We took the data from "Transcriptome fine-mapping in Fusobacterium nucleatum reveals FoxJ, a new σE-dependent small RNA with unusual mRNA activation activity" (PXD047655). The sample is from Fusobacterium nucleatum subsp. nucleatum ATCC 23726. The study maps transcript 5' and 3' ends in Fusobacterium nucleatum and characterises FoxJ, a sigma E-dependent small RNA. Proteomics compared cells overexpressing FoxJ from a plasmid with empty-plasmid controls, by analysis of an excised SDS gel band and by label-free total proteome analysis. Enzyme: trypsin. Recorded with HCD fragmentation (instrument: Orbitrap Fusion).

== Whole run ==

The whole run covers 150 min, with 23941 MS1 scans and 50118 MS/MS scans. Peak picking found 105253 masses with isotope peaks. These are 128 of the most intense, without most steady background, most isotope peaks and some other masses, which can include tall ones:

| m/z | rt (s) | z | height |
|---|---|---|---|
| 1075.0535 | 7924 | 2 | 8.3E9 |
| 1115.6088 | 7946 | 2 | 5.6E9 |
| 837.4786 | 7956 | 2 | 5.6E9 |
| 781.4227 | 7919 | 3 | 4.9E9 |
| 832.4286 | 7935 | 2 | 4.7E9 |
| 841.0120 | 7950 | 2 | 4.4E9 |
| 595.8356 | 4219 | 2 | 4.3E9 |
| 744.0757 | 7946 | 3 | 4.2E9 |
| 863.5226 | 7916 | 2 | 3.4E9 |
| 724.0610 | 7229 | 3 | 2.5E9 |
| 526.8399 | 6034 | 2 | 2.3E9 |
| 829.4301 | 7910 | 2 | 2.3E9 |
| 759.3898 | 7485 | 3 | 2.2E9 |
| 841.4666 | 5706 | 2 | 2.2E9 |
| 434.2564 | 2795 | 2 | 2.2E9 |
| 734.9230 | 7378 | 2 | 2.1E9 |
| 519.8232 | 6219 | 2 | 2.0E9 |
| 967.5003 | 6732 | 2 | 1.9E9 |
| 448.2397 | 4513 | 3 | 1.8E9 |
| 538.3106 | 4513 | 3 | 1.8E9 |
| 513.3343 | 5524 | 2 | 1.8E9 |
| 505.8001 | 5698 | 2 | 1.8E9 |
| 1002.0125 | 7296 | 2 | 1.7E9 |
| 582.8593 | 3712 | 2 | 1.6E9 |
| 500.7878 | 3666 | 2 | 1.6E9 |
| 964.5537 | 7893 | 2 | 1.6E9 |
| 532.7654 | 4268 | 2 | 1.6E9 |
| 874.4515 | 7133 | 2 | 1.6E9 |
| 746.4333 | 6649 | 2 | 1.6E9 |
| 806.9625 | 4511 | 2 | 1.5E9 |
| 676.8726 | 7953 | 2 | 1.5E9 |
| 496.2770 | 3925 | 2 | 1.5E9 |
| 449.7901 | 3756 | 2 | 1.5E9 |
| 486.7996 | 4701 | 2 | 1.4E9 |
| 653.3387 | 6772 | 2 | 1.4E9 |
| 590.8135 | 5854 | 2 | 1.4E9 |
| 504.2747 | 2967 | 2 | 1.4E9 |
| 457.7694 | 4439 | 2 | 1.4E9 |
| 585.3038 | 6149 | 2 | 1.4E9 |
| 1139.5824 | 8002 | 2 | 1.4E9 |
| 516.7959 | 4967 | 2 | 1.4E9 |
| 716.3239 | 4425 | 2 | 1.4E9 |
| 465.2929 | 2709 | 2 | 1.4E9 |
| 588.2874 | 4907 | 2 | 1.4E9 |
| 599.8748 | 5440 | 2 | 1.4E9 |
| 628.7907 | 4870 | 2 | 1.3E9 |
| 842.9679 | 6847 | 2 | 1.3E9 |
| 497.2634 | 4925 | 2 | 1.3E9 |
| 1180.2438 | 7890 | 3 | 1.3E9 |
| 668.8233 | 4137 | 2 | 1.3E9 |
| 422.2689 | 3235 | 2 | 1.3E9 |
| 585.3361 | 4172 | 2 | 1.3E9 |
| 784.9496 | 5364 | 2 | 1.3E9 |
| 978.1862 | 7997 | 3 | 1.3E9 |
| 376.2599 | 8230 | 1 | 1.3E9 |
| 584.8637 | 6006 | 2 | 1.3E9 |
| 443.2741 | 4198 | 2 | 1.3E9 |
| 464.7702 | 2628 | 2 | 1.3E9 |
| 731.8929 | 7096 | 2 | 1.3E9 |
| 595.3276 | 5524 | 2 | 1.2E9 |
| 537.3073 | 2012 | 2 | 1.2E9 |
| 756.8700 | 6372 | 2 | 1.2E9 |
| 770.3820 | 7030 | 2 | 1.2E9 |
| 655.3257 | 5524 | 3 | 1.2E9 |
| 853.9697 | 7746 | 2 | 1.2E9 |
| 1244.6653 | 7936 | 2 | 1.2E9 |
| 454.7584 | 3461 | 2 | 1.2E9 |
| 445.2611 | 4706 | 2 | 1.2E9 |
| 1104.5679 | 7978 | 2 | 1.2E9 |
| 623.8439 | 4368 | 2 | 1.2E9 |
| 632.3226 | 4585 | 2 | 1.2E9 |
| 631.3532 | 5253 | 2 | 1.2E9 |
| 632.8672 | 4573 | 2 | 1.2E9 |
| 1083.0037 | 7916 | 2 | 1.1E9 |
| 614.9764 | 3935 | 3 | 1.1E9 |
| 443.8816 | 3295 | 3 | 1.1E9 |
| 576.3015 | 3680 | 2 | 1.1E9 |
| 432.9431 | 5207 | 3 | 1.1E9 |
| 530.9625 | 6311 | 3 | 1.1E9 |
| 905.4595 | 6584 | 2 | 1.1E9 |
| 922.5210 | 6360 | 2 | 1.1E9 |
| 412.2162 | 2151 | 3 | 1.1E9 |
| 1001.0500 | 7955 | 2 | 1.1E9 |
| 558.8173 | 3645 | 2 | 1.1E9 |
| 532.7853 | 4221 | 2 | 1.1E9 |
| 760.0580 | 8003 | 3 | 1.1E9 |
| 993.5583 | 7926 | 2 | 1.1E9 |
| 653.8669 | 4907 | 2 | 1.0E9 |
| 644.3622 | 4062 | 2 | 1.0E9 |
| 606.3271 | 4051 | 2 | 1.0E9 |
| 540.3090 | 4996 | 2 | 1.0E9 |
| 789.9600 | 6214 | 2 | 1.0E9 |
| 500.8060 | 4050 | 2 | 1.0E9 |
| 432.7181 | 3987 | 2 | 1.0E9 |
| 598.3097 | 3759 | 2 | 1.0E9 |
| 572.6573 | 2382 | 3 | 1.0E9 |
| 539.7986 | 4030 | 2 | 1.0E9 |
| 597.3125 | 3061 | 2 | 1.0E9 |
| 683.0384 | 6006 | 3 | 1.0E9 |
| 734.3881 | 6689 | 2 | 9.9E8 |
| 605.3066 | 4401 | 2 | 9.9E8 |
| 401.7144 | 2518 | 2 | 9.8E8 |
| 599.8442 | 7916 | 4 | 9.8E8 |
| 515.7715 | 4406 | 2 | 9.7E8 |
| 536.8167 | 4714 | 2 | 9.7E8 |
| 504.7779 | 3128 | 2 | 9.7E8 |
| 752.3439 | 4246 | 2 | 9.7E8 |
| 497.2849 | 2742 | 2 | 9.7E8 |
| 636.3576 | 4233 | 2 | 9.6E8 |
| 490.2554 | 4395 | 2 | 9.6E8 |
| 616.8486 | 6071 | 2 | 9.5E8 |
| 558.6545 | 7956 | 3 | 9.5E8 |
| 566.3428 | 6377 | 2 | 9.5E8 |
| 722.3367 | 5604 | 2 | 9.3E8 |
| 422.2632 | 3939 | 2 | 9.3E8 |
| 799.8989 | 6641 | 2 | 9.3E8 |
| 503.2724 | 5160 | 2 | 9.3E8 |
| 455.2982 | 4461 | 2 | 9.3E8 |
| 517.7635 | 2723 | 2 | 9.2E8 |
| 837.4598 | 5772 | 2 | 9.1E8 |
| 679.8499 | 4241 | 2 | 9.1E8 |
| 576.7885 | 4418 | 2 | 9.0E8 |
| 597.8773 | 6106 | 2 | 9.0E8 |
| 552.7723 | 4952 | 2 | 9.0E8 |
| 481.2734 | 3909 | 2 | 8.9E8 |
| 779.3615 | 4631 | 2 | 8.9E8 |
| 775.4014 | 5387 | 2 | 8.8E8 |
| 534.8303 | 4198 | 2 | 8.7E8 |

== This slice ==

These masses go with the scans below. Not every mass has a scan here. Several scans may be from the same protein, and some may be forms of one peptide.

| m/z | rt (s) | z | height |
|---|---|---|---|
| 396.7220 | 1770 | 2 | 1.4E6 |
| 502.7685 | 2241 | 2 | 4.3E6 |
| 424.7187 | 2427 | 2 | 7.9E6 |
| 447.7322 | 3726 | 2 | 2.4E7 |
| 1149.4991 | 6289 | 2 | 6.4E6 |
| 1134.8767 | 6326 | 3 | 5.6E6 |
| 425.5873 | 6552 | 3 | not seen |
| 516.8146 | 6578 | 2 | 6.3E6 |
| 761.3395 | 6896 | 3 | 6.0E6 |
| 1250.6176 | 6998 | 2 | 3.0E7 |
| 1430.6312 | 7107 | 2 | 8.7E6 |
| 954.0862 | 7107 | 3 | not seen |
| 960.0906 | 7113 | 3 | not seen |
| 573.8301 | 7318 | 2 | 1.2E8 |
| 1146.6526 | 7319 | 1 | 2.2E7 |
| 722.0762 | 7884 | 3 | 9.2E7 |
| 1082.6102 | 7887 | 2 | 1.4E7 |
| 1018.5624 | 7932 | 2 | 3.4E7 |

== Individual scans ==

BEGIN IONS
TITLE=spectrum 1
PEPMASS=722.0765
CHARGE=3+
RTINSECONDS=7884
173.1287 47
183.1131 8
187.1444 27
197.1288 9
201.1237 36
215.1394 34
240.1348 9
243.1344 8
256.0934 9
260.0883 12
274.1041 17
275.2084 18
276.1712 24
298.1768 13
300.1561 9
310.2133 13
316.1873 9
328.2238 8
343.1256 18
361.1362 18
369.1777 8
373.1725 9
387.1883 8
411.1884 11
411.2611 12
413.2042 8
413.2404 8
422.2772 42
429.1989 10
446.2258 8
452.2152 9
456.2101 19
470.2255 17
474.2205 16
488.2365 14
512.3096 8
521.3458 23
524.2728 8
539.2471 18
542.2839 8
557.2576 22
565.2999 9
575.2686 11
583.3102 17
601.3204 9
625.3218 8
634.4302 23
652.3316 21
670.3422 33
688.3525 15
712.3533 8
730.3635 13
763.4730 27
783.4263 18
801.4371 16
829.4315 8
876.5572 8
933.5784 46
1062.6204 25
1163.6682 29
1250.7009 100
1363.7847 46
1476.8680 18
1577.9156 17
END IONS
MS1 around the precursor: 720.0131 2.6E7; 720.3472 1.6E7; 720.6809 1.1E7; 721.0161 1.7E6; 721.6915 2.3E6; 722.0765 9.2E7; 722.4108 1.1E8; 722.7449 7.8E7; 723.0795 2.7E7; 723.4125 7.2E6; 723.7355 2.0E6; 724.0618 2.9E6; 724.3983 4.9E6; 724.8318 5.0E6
ID: LSGDTLTLISTEGIELVFKK, 0.99
Protein: META domain protein (HMPREF0397_1592, D5REF7)
Assignments:
a2	173.1287
b2-H2O	183.1131
int. TL-CO	187.1444
int. TL-H2O	197.1288
b2	201.1237
int. TL	215.1394
b3-H2O	240.1348
int. IE	243.1344
int. GDT-H2O	256.0934
int. SGD	260.0883
int. GDT	274.1041
y2	275.2084
int. FK	276.1712
int. TLT-H2O	298.1768
int. EGI	300.1561
int. LTL-H2O	310.2133
int. TLT	316.1873
int. LTL	328.2238
int. SGDT	361.1362
b4	373.1725
int. GDTL	387.1883
int. GIEL	413.2404
y3	422.2772
int. EGIE	429.1989
a5	446.2258
b5-H2O	456.2101
b5	474.2205
y4	521.3458
y5	634.4302
b7-H2O	670.3422
b7	688.3525
y6	763.4730
b8-H2O	783.4263
b8	801.4371
y7	876.5572
y8	933.5784
y9	1062.6204
y10	1163.6682
y11	1250.7009
y12	1363.7847
y13	1476.8680
y14	1577.9156

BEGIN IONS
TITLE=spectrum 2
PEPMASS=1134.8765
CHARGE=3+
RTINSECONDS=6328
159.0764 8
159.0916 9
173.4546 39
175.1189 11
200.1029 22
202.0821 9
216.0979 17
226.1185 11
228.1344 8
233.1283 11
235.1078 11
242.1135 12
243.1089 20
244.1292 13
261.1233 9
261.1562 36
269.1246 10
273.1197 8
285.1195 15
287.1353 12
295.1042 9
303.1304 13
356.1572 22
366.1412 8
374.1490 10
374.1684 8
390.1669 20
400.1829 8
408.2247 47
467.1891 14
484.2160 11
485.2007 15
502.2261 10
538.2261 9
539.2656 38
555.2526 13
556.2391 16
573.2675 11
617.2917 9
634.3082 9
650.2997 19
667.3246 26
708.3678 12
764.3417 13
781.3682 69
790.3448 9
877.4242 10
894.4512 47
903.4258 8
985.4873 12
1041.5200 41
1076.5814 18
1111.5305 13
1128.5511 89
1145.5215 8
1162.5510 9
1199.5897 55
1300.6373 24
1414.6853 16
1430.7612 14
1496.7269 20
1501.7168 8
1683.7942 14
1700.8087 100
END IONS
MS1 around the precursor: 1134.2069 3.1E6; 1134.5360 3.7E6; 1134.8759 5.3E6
ID: not identified

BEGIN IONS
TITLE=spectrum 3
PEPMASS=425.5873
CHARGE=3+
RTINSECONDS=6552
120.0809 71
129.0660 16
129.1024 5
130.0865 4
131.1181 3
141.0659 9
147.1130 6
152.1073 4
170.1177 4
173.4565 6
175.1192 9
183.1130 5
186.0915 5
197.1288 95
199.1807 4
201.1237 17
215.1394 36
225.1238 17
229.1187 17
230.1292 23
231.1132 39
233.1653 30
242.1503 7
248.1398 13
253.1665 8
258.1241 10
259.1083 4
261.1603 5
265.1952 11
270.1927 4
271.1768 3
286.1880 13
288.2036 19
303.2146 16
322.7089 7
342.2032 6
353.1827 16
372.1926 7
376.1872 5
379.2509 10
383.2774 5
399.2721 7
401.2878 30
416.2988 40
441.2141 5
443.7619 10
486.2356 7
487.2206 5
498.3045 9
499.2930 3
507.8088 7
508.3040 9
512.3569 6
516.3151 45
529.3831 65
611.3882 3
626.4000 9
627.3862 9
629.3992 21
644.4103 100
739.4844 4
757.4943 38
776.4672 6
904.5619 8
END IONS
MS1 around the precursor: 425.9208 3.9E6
ID: ELQFLDLLRK, 0.99
Protein: META domain protein (HMPREF0397_1592, D5REF7)
Assignments:
Imm-F	120.0809
y1-H2O	129.1024
y1-NH3	130.0865
y1	147.1130
int. LD-CO	201.1237
a2	215.1394
b2-H2O	225.1238
int. LD	229.1187
int. FL-CO	233.1653
int. LQ	242.1503
int. FL	261.1603
y4^2	265.1952
int. LR	270.1927
y2-NH3	286.1880
y2	303.2146
y5^2	322.7089
int. LDL	342.2032
b3-H2O	353.1827
int. FLD	376.1872
y6^2	379.2509
int. LLR	383.2774
y3-NH3	399.2721
y3	416.2988
int. DLLR	498.3045
y8-H2O^2	507.8088
y8-NH3^2	508.3040
y4-NH3	512.3569
y4	529.3831
y5-H2O	626.4000
y5-NH3	627.3862
y5	644.4103
y6-H2O	739.4844
y6	757.4943
y7	904.5619

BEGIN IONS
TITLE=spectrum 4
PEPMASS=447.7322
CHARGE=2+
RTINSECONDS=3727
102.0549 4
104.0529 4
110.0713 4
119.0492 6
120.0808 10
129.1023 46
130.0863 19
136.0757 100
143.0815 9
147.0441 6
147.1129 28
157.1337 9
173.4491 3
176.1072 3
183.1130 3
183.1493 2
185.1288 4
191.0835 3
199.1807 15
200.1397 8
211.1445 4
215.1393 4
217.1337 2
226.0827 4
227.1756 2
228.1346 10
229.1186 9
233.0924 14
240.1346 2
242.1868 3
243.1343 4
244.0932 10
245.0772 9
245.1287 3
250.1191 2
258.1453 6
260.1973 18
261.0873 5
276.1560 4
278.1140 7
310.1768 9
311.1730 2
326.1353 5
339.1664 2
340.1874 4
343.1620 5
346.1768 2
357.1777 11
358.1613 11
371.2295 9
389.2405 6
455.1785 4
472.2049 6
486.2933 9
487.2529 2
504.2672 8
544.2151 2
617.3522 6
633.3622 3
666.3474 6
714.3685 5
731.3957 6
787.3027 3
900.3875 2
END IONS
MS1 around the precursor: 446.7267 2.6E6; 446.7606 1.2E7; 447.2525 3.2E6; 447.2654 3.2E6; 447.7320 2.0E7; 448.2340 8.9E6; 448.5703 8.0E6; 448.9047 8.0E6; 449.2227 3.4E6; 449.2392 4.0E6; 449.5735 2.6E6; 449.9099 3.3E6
ID: YNLDEIK, 0.99
Protein: PTS system, glucose subfamily, IIA component (ptbA, D5REF6)
Assignments:
Imm-E	102.0549
y1-H2O	129.1023
y1-NH3	130.0863
Imm-Y	136.0757
y1	147.1129
int. NL-CO	200.1397
int. EI-CO	215.1393
int. NL	228.1346
int. LD	229.1186
y2-H2O	242.1868
int. EI	243.1343
int. DE	245.0772
a2	250.1191
y2	260.1973
b2-NH3	261.0873
b2	278.1140
int. NLD	343.1620
int. LDE	358.1613
y3-H2O	371.2295
y3	389.2405
int. NLDE	472.2049
y4	504.2672
y5	617.3522
y6-NH3	714.3685
y6	731.3957

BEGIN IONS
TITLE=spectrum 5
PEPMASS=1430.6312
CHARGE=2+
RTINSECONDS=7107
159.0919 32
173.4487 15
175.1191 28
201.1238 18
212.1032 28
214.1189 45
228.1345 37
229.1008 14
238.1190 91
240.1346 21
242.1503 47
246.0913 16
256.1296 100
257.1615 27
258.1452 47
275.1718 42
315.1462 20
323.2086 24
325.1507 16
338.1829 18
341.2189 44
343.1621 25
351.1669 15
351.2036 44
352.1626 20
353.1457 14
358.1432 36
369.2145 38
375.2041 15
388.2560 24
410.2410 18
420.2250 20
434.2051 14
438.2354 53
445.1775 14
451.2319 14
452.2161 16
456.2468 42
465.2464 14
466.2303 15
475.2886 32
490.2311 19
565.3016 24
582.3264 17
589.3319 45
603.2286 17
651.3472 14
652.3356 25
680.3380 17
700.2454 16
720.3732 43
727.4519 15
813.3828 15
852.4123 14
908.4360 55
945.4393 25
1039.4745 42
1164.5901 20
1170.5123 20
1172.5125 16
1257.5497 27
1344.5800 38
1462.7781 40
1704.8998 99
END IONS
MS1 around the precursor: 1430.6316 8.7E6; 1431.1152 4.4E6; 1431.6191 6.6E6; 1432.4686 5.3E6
ID: VNPGTLSPMEMNNMSSMMGMMNSIQK, 0.90
Protein: Uncharacterized protein (HMPREF0397_1246, D5RDG1)
Assignments:
b2	214.1189
int. PGT-H2O	238.1190
int. PGT	256.1296
y2-H2O	257.1615
y2-NH3	258.1452
y2	275.1718
b4-NH3	351.1669
int. PME	358.1432
int. PGTL	369.2145
y3	388.2560
int. SPME	445.1775
b5-H2O	451.2319
b5-NH3	452.2161
int. PGTLS	456.2468
y4	475.2886
b6-NH3	565.3016
b6	582.3264
y5	589.3319
int. PMEMN	603.2286
b7-H2O	651.3472
b7-NH3	652.3356
y6	720.3732
y8	908.4360
y9	1039.4745
y10	1170.5123
y11	1257.5497
y12	1344.5800

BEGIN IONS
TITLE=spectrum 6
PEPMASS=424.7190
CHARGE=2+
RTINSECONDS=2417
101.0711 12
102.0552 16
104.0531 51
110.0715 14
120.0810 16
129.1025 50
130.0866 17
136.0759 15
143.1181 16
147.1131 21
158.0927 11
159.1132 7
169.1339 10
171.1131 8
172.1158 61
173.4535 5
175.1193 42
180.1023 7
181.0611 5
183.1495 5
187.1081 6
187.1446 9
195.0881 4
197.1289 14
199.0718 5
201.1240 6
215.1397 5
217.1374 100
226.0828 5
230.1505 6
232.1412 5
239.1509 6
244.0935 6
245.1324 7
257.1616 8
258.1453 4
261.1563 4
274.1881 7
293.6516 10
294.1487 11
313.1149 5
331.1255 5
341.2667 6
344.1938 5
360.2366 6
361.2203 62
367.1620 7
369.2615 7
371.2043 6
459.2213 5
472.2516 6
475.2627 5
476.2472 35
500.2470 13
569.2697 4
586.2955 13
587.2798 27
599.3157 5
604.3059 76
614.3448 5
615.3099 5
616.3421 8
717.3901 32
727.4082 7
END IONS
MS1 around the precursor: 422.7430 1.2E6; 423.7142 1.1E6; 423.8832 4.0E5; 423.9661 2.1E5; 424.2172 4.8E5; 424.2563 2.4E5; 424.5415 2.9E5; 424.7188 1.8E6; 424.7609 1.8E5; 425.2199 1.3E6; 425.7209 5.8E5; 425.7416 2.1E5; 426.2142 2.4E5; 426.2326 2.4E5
ID: MLQDSVR, 0.99
Protein: Uncharacterized protein (HMPREF0397_1246, D5RDG1)
Assignments:
Imm-Q	101.0711
Imm-M	104.0531
y1-NH3	158.0927
int. SV-CO	159.1132
y1	175.1193
int. SV	187.1081
a2	217.1374
int. QD	244.0935
b2	245.1324
y2-NH3	257.1616
y2	274.1881
y5-H2O^2	293.6516
int. QDS-H2O	313.1149
int. QDS	331.1255
y3-NH3	344.1938
y3	361.2203
y4-NH3	459.2213
y4	476.2472
y5-H2O	586.2955
y5-NH3	587.2798
y5	604.3059
y6	717.3901
Likely interfering peptide: VRDEVKPTDDELM(ox)K (4+, m/z 423.46): y1 147.1131, y2 294.1487, b3 371.2043, b4 500.2470, b5 599.3157, b6 727.4082

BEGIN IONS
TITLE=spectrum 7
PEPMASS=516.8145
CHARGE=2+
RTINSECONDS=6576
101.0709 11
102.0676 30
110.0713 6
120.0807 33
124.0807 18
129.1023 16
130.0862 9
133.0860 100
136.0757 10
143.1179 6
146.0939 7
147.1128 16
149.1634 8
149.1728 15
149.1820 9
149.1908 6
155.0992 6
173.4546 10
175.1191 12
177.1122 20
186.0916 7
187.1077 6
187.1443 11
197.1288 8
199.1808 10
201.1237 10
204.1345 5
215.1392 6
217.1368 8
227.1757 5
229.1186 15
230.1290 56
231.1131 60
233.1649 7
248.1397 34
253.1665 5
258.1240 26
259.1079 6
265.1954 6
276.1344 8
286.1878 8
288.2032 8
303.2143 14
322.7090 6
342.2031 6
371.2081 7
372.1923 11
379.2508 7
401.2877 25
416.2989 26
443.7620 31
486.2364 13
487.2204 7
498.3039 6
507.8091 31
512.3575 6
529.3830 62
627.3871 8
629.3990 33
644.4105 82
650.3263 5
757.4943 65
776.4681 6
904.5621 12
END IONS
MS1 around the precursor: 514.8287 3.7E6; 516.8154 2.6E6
Against scan 3, this peptide measures about 242.13 Da lighter. The peaks in common include scan 3's y3, y4, y4^2, y5, y5^2, y6, y6^2 and y7.
ID: QFLDLLRK, 0.99
Protein: META domain protein (HMPREF0397_1592, D5REF7)
Assignments:
a1	101.0709
Imm-F	120.0807
y1-H2O	129.1023
y1-NH3	130.0862
y1	147.1128
int. LL-CO	199.1808
int. LD-CO	201.1237
int. LL	227.1757
int. LD	229.1186
a2	248.1397
b2-H2O	258.1240
b2-NH3	259.1079
y4^2	265.1954
b2	276.1344
y2-NH3	286.1878
y2	303.2143
y5^2	322.7090
int. LDL	342.2031
b3-H2O	371.2081
b3-NH3	372.1923
y6^2	379.2508
y3	416.2989
b7^2	443.7620
b4-H2O	486.2364
b4-NH3	487.2204
int. DLLR	498.3039
parent-H2O^2	507.8091
y4-NH3	512.3575
y4	529.3830
y5-NH3	627.3871
y5	644.4105
y6	757.4943
y7	904.5621

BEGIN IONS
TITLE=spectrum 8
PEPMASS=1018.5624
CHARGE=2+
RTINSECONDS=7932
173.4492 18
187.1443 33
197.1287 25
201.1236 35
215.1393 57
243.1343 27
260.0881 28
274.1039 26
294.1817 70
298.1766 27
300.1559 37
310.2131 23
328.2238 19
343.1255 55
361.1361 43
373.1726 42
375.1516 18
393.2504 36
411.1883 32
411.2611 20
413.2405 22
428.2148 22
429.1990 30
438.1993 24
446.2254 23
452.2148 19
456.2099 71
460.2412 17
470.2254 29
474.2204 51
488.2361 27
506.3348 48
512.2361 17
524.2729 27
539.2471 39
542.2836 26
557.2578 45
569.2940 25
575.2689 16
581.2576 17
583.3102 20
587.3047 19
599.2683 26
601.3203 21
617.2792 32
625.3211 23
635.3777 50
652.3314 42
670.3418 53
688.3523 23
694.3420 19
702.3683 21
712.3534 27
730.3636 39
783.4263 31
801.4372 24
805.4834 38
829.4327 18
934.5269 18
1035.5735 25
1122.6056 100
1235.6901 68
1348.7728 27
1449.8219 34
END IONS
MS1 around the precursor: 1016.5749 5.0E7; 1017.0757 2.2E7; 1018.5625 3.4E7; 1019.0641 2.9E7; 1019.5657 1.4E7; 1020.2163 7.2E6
Against scan 1, this peptide measures about 128.10 Da lighter. Recurring here: that scan's b2, b4, b5, b7 and b8. Moved by the same mass: that scan's y3 to 294.1817 (y2 here), y4 to 393.2504 (y3 here), y5 to 506.3348 (y4 here), y6 to 635.3777 (y5 here), y8 to 805.4834 (y7 here).
ID: LSGDTLTLISTEGIELVFK, 0.99
Protein: META domain protein (HMPREF0397_1592, D5REF7)
Assignments:
int. TL-CO	187.1443
int. TL-H2O	197.1287
b2	201.1236
int. TL	215.1393
int. IE	243.1343
int. SGD	260.0881
int. GDT	274.1039
y2	294.1817
int. EGI	300.1559
int. LTL-H2O	310.2131
int. LTL	328.2238
int. SGDT	361.1361
b4	373.1726
int. STEG	375.1516
y3	393.2504
int. GIEL	413.2405
int. EGIE	429.1990
a5	446.2254
b5-H2O	456.2099
b5	474.2204
y4	506.3348
b6-H2O	569.2940
b6	587.3047
y5	635.3777
b7-H2O	670.3418
b7	688.3523
b8-H2O	783.4263
b8	801.4372
y7	805.4834
y8	934.5269
y9	1035.5735
y10	1122.6056
y11	1235.6901
y12	1348.7728
y13	1449.8219

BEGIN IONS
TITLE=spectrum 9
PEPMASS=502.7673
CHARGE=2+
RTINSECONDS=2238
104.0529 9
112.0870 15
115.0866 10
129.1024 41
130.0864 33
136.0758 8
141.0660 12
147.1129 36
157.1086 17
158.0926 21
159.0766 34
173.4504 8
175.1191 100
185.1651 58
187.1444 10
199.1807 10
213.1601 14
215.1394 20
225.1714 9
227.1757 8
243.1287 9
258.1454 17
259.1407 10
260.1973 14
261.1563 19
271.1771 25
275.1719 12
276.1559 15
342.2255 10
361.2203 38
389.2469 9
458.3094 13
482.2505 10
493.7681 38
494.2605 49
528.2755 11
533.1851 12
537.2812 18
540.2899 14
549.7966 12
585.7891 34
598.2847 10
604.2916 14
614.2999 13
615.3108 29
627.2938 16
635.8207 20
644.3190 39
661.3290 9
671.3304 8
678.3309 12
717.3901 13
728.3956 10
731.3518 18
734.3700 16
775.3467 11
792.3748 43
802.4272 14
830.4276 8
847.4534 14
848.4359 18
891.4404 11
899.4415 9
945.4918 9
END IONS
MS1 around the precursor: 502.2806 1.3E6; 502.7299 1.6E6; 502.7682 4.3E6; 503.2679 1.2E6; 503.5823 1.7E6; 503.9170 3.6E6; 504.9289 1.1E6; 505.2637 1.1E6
Against scan 6, this peptide measures about 156.10 Da heavier. The peaks in common include that scan's y1, y3 and y6.
ID: RMLQDSVR, 0.90; else IVNSSDEIK, 0.10
Protein: Uncharacterized protein (HMPREF0397_1246, D5RDG1)
Assignments for the leading candidate:
Imm-M	104.0529
Imm-R-NH3	112.0870
y1-H2O	157.1086
y1-NH3	158.0926
y1	175.1191
y3	361.2203
parent-H2O^2	493.7681
parent-NH3^2	494.2605
b5-NH3	627.2938
b5	644.3190
y6	717.3901
b6	731.3518
a7	802.4272
b7	830.4276
y7	848.4359
Likely interfering peptide: RISEEITR (2+, m/z 502.28): b5 615.3108, b6 728.3956, y6 734.3700, y7 847.4534

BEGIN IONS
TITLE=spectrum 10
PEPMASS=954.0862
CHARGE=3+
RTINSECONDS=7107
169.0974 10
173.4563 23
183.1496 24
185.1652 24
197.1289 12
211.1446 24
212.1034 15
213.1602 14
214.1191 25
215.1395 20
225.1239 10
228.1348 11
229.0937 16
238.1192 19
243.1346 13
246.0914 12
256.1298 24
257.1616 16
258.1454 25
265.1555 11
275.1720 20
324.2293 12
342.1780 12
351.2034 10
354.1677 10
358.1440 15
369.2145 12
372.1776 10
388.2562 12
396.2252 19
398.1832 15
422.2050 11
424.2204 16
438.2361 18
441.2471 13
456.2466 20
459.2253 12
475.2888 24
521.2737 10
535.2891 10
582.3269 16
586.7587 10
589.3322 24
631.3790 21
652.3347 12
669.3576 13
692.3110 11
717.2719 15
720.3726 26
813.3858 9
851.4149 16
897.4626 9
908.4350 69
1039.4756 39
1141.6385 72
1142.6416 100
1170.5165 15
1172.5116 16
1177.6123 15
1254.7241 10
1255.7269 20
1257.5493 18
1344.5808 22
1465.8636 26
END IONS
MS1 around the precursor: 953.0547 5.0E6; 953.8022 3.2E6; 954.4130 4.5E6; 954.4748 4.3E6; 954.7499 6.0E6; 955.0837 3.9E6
The same neutral mass as scan 5, at another charge and at about the same time. Shared peaks include that scan's y4, y5, y6, y8, y9, y10, y11 and y12.
ID: VNPGTLSPMEMNNMSSMMGMMNSIQK, 0.99
Protein: Uncharacterized protein (HMPREF0397_1246, D5RDG1)
Assignments:
b2	214.1191
int. PGT-H2O	238.1192
int. PGT	256.1298
y2-H2O	257.1616
y2-NH3	258.1454
y2	275.1720
int. PME	358.1440
int. PGTL	369.2145
y3	388.2562
int. PGTLS	456.2466
y4	475.2888
b6	582.3269
y5	589.3322
b7-NH3	652.3347
b7	669.3576
int. PMEMNN	717.2719
y6	720.3726
y7	851.4149
y8	908.4350
y9	1039.4756
y10	1170.5165
y11	1257.5493
y12	1344.5808
Likely interfering peptide: VIGGNPIIPNWIGTNLVK (2+, m/z 953.05): b2 213.1602, b5 441.2471, y6 631.3790, y10 1141.6385, y11 1254.7241

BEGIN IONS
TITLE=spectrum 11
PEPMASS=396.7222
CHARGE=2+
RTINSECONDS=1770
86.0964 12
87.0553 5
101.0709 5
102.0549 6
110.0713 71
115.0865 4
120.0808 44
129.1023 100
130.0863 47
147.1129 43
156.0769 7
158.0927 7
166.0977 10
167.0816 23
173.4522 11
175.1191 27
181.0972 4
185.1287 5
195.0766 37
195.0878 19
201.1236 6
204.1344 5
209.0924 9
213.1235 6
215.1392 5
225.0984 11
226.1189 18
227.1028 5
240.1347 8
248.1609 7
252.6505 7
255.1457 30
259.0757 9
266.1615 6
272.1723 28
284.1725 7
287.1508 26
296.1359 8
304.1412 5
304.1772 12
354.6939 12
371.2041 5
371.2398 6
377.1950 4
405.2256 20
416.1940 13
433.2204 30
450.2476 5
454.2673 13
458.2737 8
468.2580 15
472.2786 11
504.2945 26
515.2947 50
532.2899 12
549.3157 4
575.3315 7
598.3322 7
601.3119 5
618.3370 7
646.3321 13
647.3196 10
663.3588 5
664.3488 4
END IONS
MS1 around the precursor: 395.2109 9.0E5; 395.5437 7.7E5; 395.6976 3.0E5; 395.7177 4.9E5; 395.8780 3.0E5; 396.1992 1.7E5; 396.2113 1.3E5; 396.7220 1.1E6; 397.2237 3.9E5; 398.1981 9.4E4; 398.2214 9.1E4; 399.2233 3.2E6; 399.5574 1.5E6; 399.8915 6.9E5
ID: TIRSGMK, 0.98
Protein: Autotransporter-associated N-terminal domain-containing protein (EII28_10575, A0A3P1VL18)
Assignments:
Imm-L/I	86.0964
y1-H2O	129.1023
y1-NH3	130.0863
y1	147.1129
b2	215.1392
b3	371.2398
b4	458.2737
b5	515.2947
a6	618.3370
b6	646.3321

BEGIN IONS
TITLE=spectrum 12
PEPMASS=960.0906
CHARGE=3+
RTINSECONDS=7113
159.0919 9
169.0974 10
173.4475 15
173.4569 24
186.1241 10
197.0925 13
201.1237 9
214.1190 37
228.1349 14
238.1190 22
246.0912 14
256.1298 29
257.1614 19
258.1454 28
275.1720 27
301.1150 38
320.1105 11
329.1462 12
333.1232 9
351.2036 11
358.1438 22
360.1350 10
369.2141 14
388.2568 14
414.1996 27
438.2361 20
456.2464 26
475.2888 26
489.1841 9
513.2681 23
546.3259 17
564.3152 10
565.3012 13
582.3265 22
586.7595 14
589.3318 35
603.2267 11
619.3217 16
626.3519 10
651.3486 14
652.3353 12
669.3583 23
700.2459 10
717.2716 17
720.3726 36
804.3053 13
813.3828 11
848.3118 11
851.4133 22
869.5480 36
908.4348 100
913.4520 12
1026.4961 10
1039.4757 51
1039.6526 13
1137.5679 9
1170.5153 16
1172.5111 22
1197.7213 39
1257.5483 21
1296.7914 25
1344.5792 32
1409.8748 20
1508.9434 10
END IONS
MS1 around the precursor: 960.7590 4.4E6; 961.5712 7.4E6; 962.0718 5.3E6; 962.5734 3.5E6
ID: VNPGTLSPMEMNNM(ox)SSMMGMMNSIQK at M+2, 0.50; else VNPGTLSPMEM(ox)NNMSSMMGMMNSIQK at M+2, 0.30; else VNPGTLSPM(ox)EMNNMSSMMGMMNSIQK at M+2, 0.10; else something unlisted, 0.10
Protein: Uncharacterized protein (HMPREF0397_1246, D5RDG1)
Assignments for the leading candidate:
a2	186.1241
b2-NH3	197.0925
int. LS	201.1237
b2	214.1190
int. PGT-H2O	238.1190
int. MN	246.0912
int. PGT	256.1298
y2-H2O	257.1614
y2-NH3	258.1454
y2	275.1720
int. MMG	320.1105
int. MNS	333.1232
int. PME	358.1438
int. MNN	360.1350
int. PGTL	369.2141
y3	388.2568
int. PGTLS	456.2464
y4	475.2888
int. PMEM	489.1841
b6-H2O	564.3152
b6-NH3	565.3012
b6	582.3265
y5	589.3318
int. PMEMN	603.2267
b7-H2O	651.3486
b7-NH3	652.3353
b7	669.3583
int. PMEMNN	717.2716
y6	720.3726
y7	851.4133
y8	908.4348
b10	1026.4961
y9	1039.4757
y10	1170.5153
y11	1257.5483
y12	1344.5792

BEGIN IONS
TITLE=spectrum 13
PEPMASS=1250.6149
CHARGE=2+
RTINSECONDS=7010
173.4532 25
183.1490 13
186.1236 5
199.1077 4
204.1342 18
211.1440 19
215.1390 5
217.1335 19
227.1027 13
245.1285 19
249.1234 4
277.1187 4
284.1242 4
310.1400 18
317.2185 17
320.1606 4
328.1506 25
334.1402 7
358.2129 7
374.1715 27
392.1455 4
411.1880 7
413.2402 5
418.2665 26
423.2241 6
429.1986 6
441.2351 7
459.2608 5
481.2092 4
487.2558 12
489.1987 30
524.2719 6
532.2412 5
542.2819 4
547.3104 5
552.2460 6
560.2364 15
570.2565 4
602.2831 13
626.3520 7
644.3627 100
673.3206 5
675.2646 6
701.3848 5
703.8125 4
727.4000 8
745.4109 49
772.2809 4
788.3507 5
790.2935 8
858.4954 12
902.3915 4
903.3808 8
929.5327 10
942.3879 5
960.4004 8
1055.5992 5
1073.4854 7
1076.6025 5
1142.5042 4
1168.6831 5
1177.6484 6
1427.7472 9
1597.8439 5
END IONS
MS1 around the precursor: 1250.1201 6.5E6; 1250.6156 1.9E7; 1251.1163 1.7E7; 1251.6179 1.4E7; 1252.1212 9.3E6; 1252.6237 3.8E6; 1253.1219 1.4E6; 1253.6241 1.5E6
ID: no peptide assigned
Seems to contain ions of: LPFEDANDGISYTFAITPETLGK (2+, m/z 1250.12): y2 204.1342, b2 211.1440, y3 317.2185, b3 358.2129, y4 418.2665, b4 487.2558, y5 547.3104, b5 602.2831, y6 644.3627, b6 673.3206, y7 745.4109, y8 858.4954, b8 902.3915, y9 929.5327, y10 1076.6025, y11 1177.6484, y13 1427.7472, y15 1597.8439

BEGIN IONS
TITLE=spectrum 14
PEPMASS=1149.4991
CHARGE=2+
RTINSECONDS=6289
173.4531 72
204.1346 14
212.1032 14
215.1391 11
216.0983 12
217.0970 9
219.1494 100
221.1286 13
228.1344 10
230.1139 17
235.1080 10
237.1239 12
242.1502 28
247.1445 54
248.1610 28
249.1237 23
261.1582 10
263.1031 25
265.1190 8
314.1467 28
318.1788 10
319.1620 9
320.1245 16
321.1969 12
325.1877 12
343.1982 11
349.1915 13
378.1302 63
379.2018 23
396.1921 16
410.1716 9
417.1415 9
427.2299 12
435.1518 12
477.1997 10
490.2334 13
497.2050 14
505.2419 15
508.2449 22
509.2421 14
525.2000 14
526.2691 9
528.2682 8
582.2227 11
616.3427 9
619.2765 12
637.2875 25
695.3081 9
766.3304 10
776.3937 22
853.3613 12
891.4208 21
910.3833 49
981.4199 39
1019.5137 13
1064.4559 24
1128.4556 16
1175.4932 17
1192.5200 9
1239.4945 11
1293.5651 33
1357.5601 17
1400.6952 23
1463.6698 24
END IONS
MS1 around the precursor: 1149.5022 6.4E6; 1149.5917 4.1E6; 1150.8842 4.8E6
ID: FVFDDFGLTQM(ox)AGSEEEMTK, 0.99
Protein: META domain protein (HMPREF0397_1592, D5REF7)
Assignments:
int. AGS	216.0983
a2	219.1494
b2	247.1445
y2	248.1610
int. DFG	320.1245
int. LTQ-H2O	325.1877
int. LTQ	343.1982
int. FDD	378.1302
y3	379.2018
int. DDFG	435.1518
int. VFDD	477.1997
y4-H2O	490.2334
y4	508.2449
b4	509.2421
int. FDDF	525.2000
y5-H2O	619.2765
y5	637.2875
y6	766.3304
y7	853.3613
y8	910.3833
y9	981.4199
y10-CH4SO	1064.4559
y10	1128.4556
y11-CH4SO	1192.5200
y11-NH3	1239.4945
y12-CH4SO	1293.5651
y12	1357.5601
y14-CH4SO	1463.6698

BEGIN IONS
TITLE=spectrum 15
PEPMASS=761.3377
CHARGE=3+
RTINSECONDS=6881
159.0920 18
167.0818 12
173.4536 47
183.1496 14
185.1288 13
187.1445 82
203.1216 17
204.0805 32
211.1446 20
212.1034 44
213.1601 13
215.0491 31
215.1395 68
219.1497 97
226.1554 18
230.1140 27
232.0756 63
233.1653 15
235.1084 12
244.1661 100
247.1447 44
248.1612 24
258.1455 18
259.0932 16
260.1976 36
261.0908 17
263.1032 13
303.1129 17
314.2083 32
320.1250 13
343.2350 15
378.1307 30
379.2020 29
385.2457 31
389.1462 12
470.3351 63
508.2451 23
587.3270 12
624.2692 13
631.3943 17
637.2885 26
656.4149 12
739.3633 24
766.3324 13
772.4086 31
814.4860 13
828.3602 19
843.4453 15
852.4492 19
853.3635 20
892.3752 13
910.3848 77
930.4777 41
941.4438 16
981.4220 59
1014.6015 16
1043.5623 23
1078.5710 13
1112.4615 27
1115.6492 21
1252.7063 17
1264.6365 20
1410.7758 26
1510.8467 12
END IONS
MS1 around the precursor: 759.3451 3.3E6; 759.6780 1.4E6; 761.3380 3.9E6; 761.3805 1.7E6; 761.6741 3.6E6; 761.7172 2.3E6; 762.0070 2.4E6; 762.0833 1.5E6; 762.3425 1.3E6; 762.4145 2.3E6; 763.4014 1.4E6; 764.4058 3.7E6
Relative to scan 14, this peptide measures about 15.99 Da lighter. Recurring here: that scan's y2, y3, y4, y5, y6, y7, y8 and y9. Moved by the same mass: scan 14's y10 to 1112.4615.
ID: FVFDDFGLTQMAGSEEEMTK, 0.99
Protein: META domain protein (HMPREF0397_1592, D5REF7)
Assignments:
a2	219.1497
b2	247.1447
y2	248.1612
int. DFG	320.1250
int. FDD	378.1307
y3	379.2020
y4	508.2451
b5	624.2692
y5	637.2885
y6	766.3324
b7	828.3602
y7	853.3635
y8-H2O	892.3752
y8	910.3848
b8	941.4438
y9	981.4220
y10	1112.4615

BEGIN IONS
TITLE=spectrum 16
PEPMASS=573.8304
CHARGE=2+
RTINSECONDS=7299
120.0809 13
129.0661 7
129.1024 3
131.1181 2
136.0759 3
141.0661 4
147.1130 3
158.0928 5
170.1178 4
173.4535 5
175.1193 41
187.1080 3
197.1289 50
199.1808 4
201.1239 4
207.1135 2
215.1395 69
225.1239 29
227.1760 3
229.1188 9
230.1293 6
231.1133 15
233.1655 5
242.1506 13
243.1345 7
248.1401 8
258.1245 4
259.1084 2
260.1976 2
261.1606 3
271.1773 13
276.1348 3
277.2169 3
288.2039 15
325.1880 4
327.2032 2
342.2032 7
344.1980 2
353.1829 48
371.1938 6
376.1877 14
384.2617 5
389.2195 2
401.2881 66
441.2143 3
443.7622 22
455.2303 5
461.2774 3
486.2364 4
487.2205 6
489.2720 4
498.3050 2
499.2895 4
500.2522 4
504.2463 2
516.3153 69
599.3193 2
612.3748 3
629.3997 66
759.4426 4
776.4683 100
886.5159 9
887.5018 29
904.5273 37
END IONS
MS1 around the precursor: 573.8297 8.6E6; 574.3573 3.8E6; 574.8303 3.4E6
Against scan 3, the neutral mass is about 128.09 Da lighter. Shifted by that mass: that scan's y2 to 175.1193 (y1 here), y3 to 288.2039 (y2 here), y4 to 401.2881 (y3 here), y5 to 516.3153 (y4 here), y6 to 629.3997 (y5 here).
ID: ELQFLDLLR, 0.99
Protein: META domain protein (HMPREF0397_1592, D5REF7)
Assignments:
Imm-F	120.0809
y1-NH3	158.0928
y1	175.1193
int. LL-CO	199.1808
int. LD-CO	201.1239
a2	215.1395
b2-H2O	225.1239
int. LL	227.1760
int. LD	229.1188
int. FL-CO	233.1655
int. LQ	242.1506
b2	243.1345
int. QF-CO	248.1401
int. FL	261.1606
y2-NH3	271.1773
int. QF	276.1348
y2	288.2039
int. LDL	342.2032
b3-H2O	353.1829
b3	371.1938
int. FLD	376.1877
y3-NH3	384.2617
int. LQF	389.2195
y3	401.2881
y7-H2O^2	443.7622
int. FLDL	489.2720
y4-H2O	498.3050
y4-NH3	499.2895
b4-H2O	500.2522
int. QFLD	504.2463
y4	516.3153
y5-NH3	612.3748
y5	629.3997
y6-NH3	759.4426
y6	776.4683
y7-H2O	886.5159
y7-NH3	887.5018
y7	904.5273

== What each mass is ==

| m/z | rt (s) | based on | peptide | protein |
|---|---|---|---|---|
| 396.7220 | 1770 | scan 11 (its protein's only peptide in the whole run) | TIRSGMK | Autotransporter-associated N-terminal domain-containing protein (A0A3P1VL18) (rests on one peptide) |
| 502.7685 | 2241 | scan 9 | RMLQDSVR | Uncharacterized protein (D5RDG1) |
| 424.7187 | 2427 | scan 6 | MLQDSVR | Uncharacterized protein (D5RDG1) |
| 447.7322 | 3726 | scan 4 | YNLDEIK | ptbA |
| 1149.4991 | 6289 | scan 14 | FVFDDFGLTQM(ox)AGSEEEMTK | META domain protein (D5REF7) |
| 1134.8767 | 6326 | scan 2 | unassigned | - |
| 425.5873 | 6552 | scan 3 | ELQFLDLLRK | META domain protein (D5REF7) |
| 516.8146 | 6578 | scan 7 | QFLDLLRK | META domain protein (D5REF7) |
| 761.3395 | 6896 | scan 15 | FVFDDFGLTQMAGSEEEMTK | META domain protein (D5REF7) |
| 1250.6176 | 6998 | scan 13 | unassigned | - |
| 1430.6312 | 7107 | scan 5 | VNPGTLSPMEMNNMSSMMGMMNSIQK | Uncharacterized protein (D5RDG1) |
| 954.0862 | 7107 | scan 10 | VNPGTLSPMEMNNMSSMMGMMNSIQK | Uncharacterized protein (D5RDG1) |
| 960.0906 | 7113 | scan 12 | VNPGTLSPMEMNNM(ox)SSMMGMMNSIQK at M+2 (site uncertain) | Uncharacterized protein (D5RDG1) |
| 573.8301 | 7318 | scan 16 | ELQFLDLLR | META domain protein (D5REF7) |
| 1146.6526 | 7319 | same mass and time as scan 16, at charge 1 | ELQFLDLLR | META domain protein (D5REF7) |
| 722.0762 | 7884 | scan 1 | LSGDTLTLISTEGIELVFKK | META domain protein (D5REF7) |
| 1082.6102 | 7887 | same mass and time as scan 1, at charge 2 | LSGDTLTLISTEGIELVFKK | META domain protein (D5REF7) |
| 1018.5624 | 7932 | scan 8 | LSGDTLTLISTEGIELVFK | META domain protein (D5REF7) |

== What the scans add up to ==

- Scans 1, 3, 7, 8, 14, 15 and 16: 6 peptides of META domain protein (HMPREF0397_1592, D5REF7). These scans cover residues 93-122 and 128-147 of its 149 residues.
- Scans 5, 6, 9, 10 and 12: 3 peptides of Uncharacterized protein (HMPREF0397_1246, D5RDG1). These scans cover residues 6-31 and 105-112 of its 144 residues.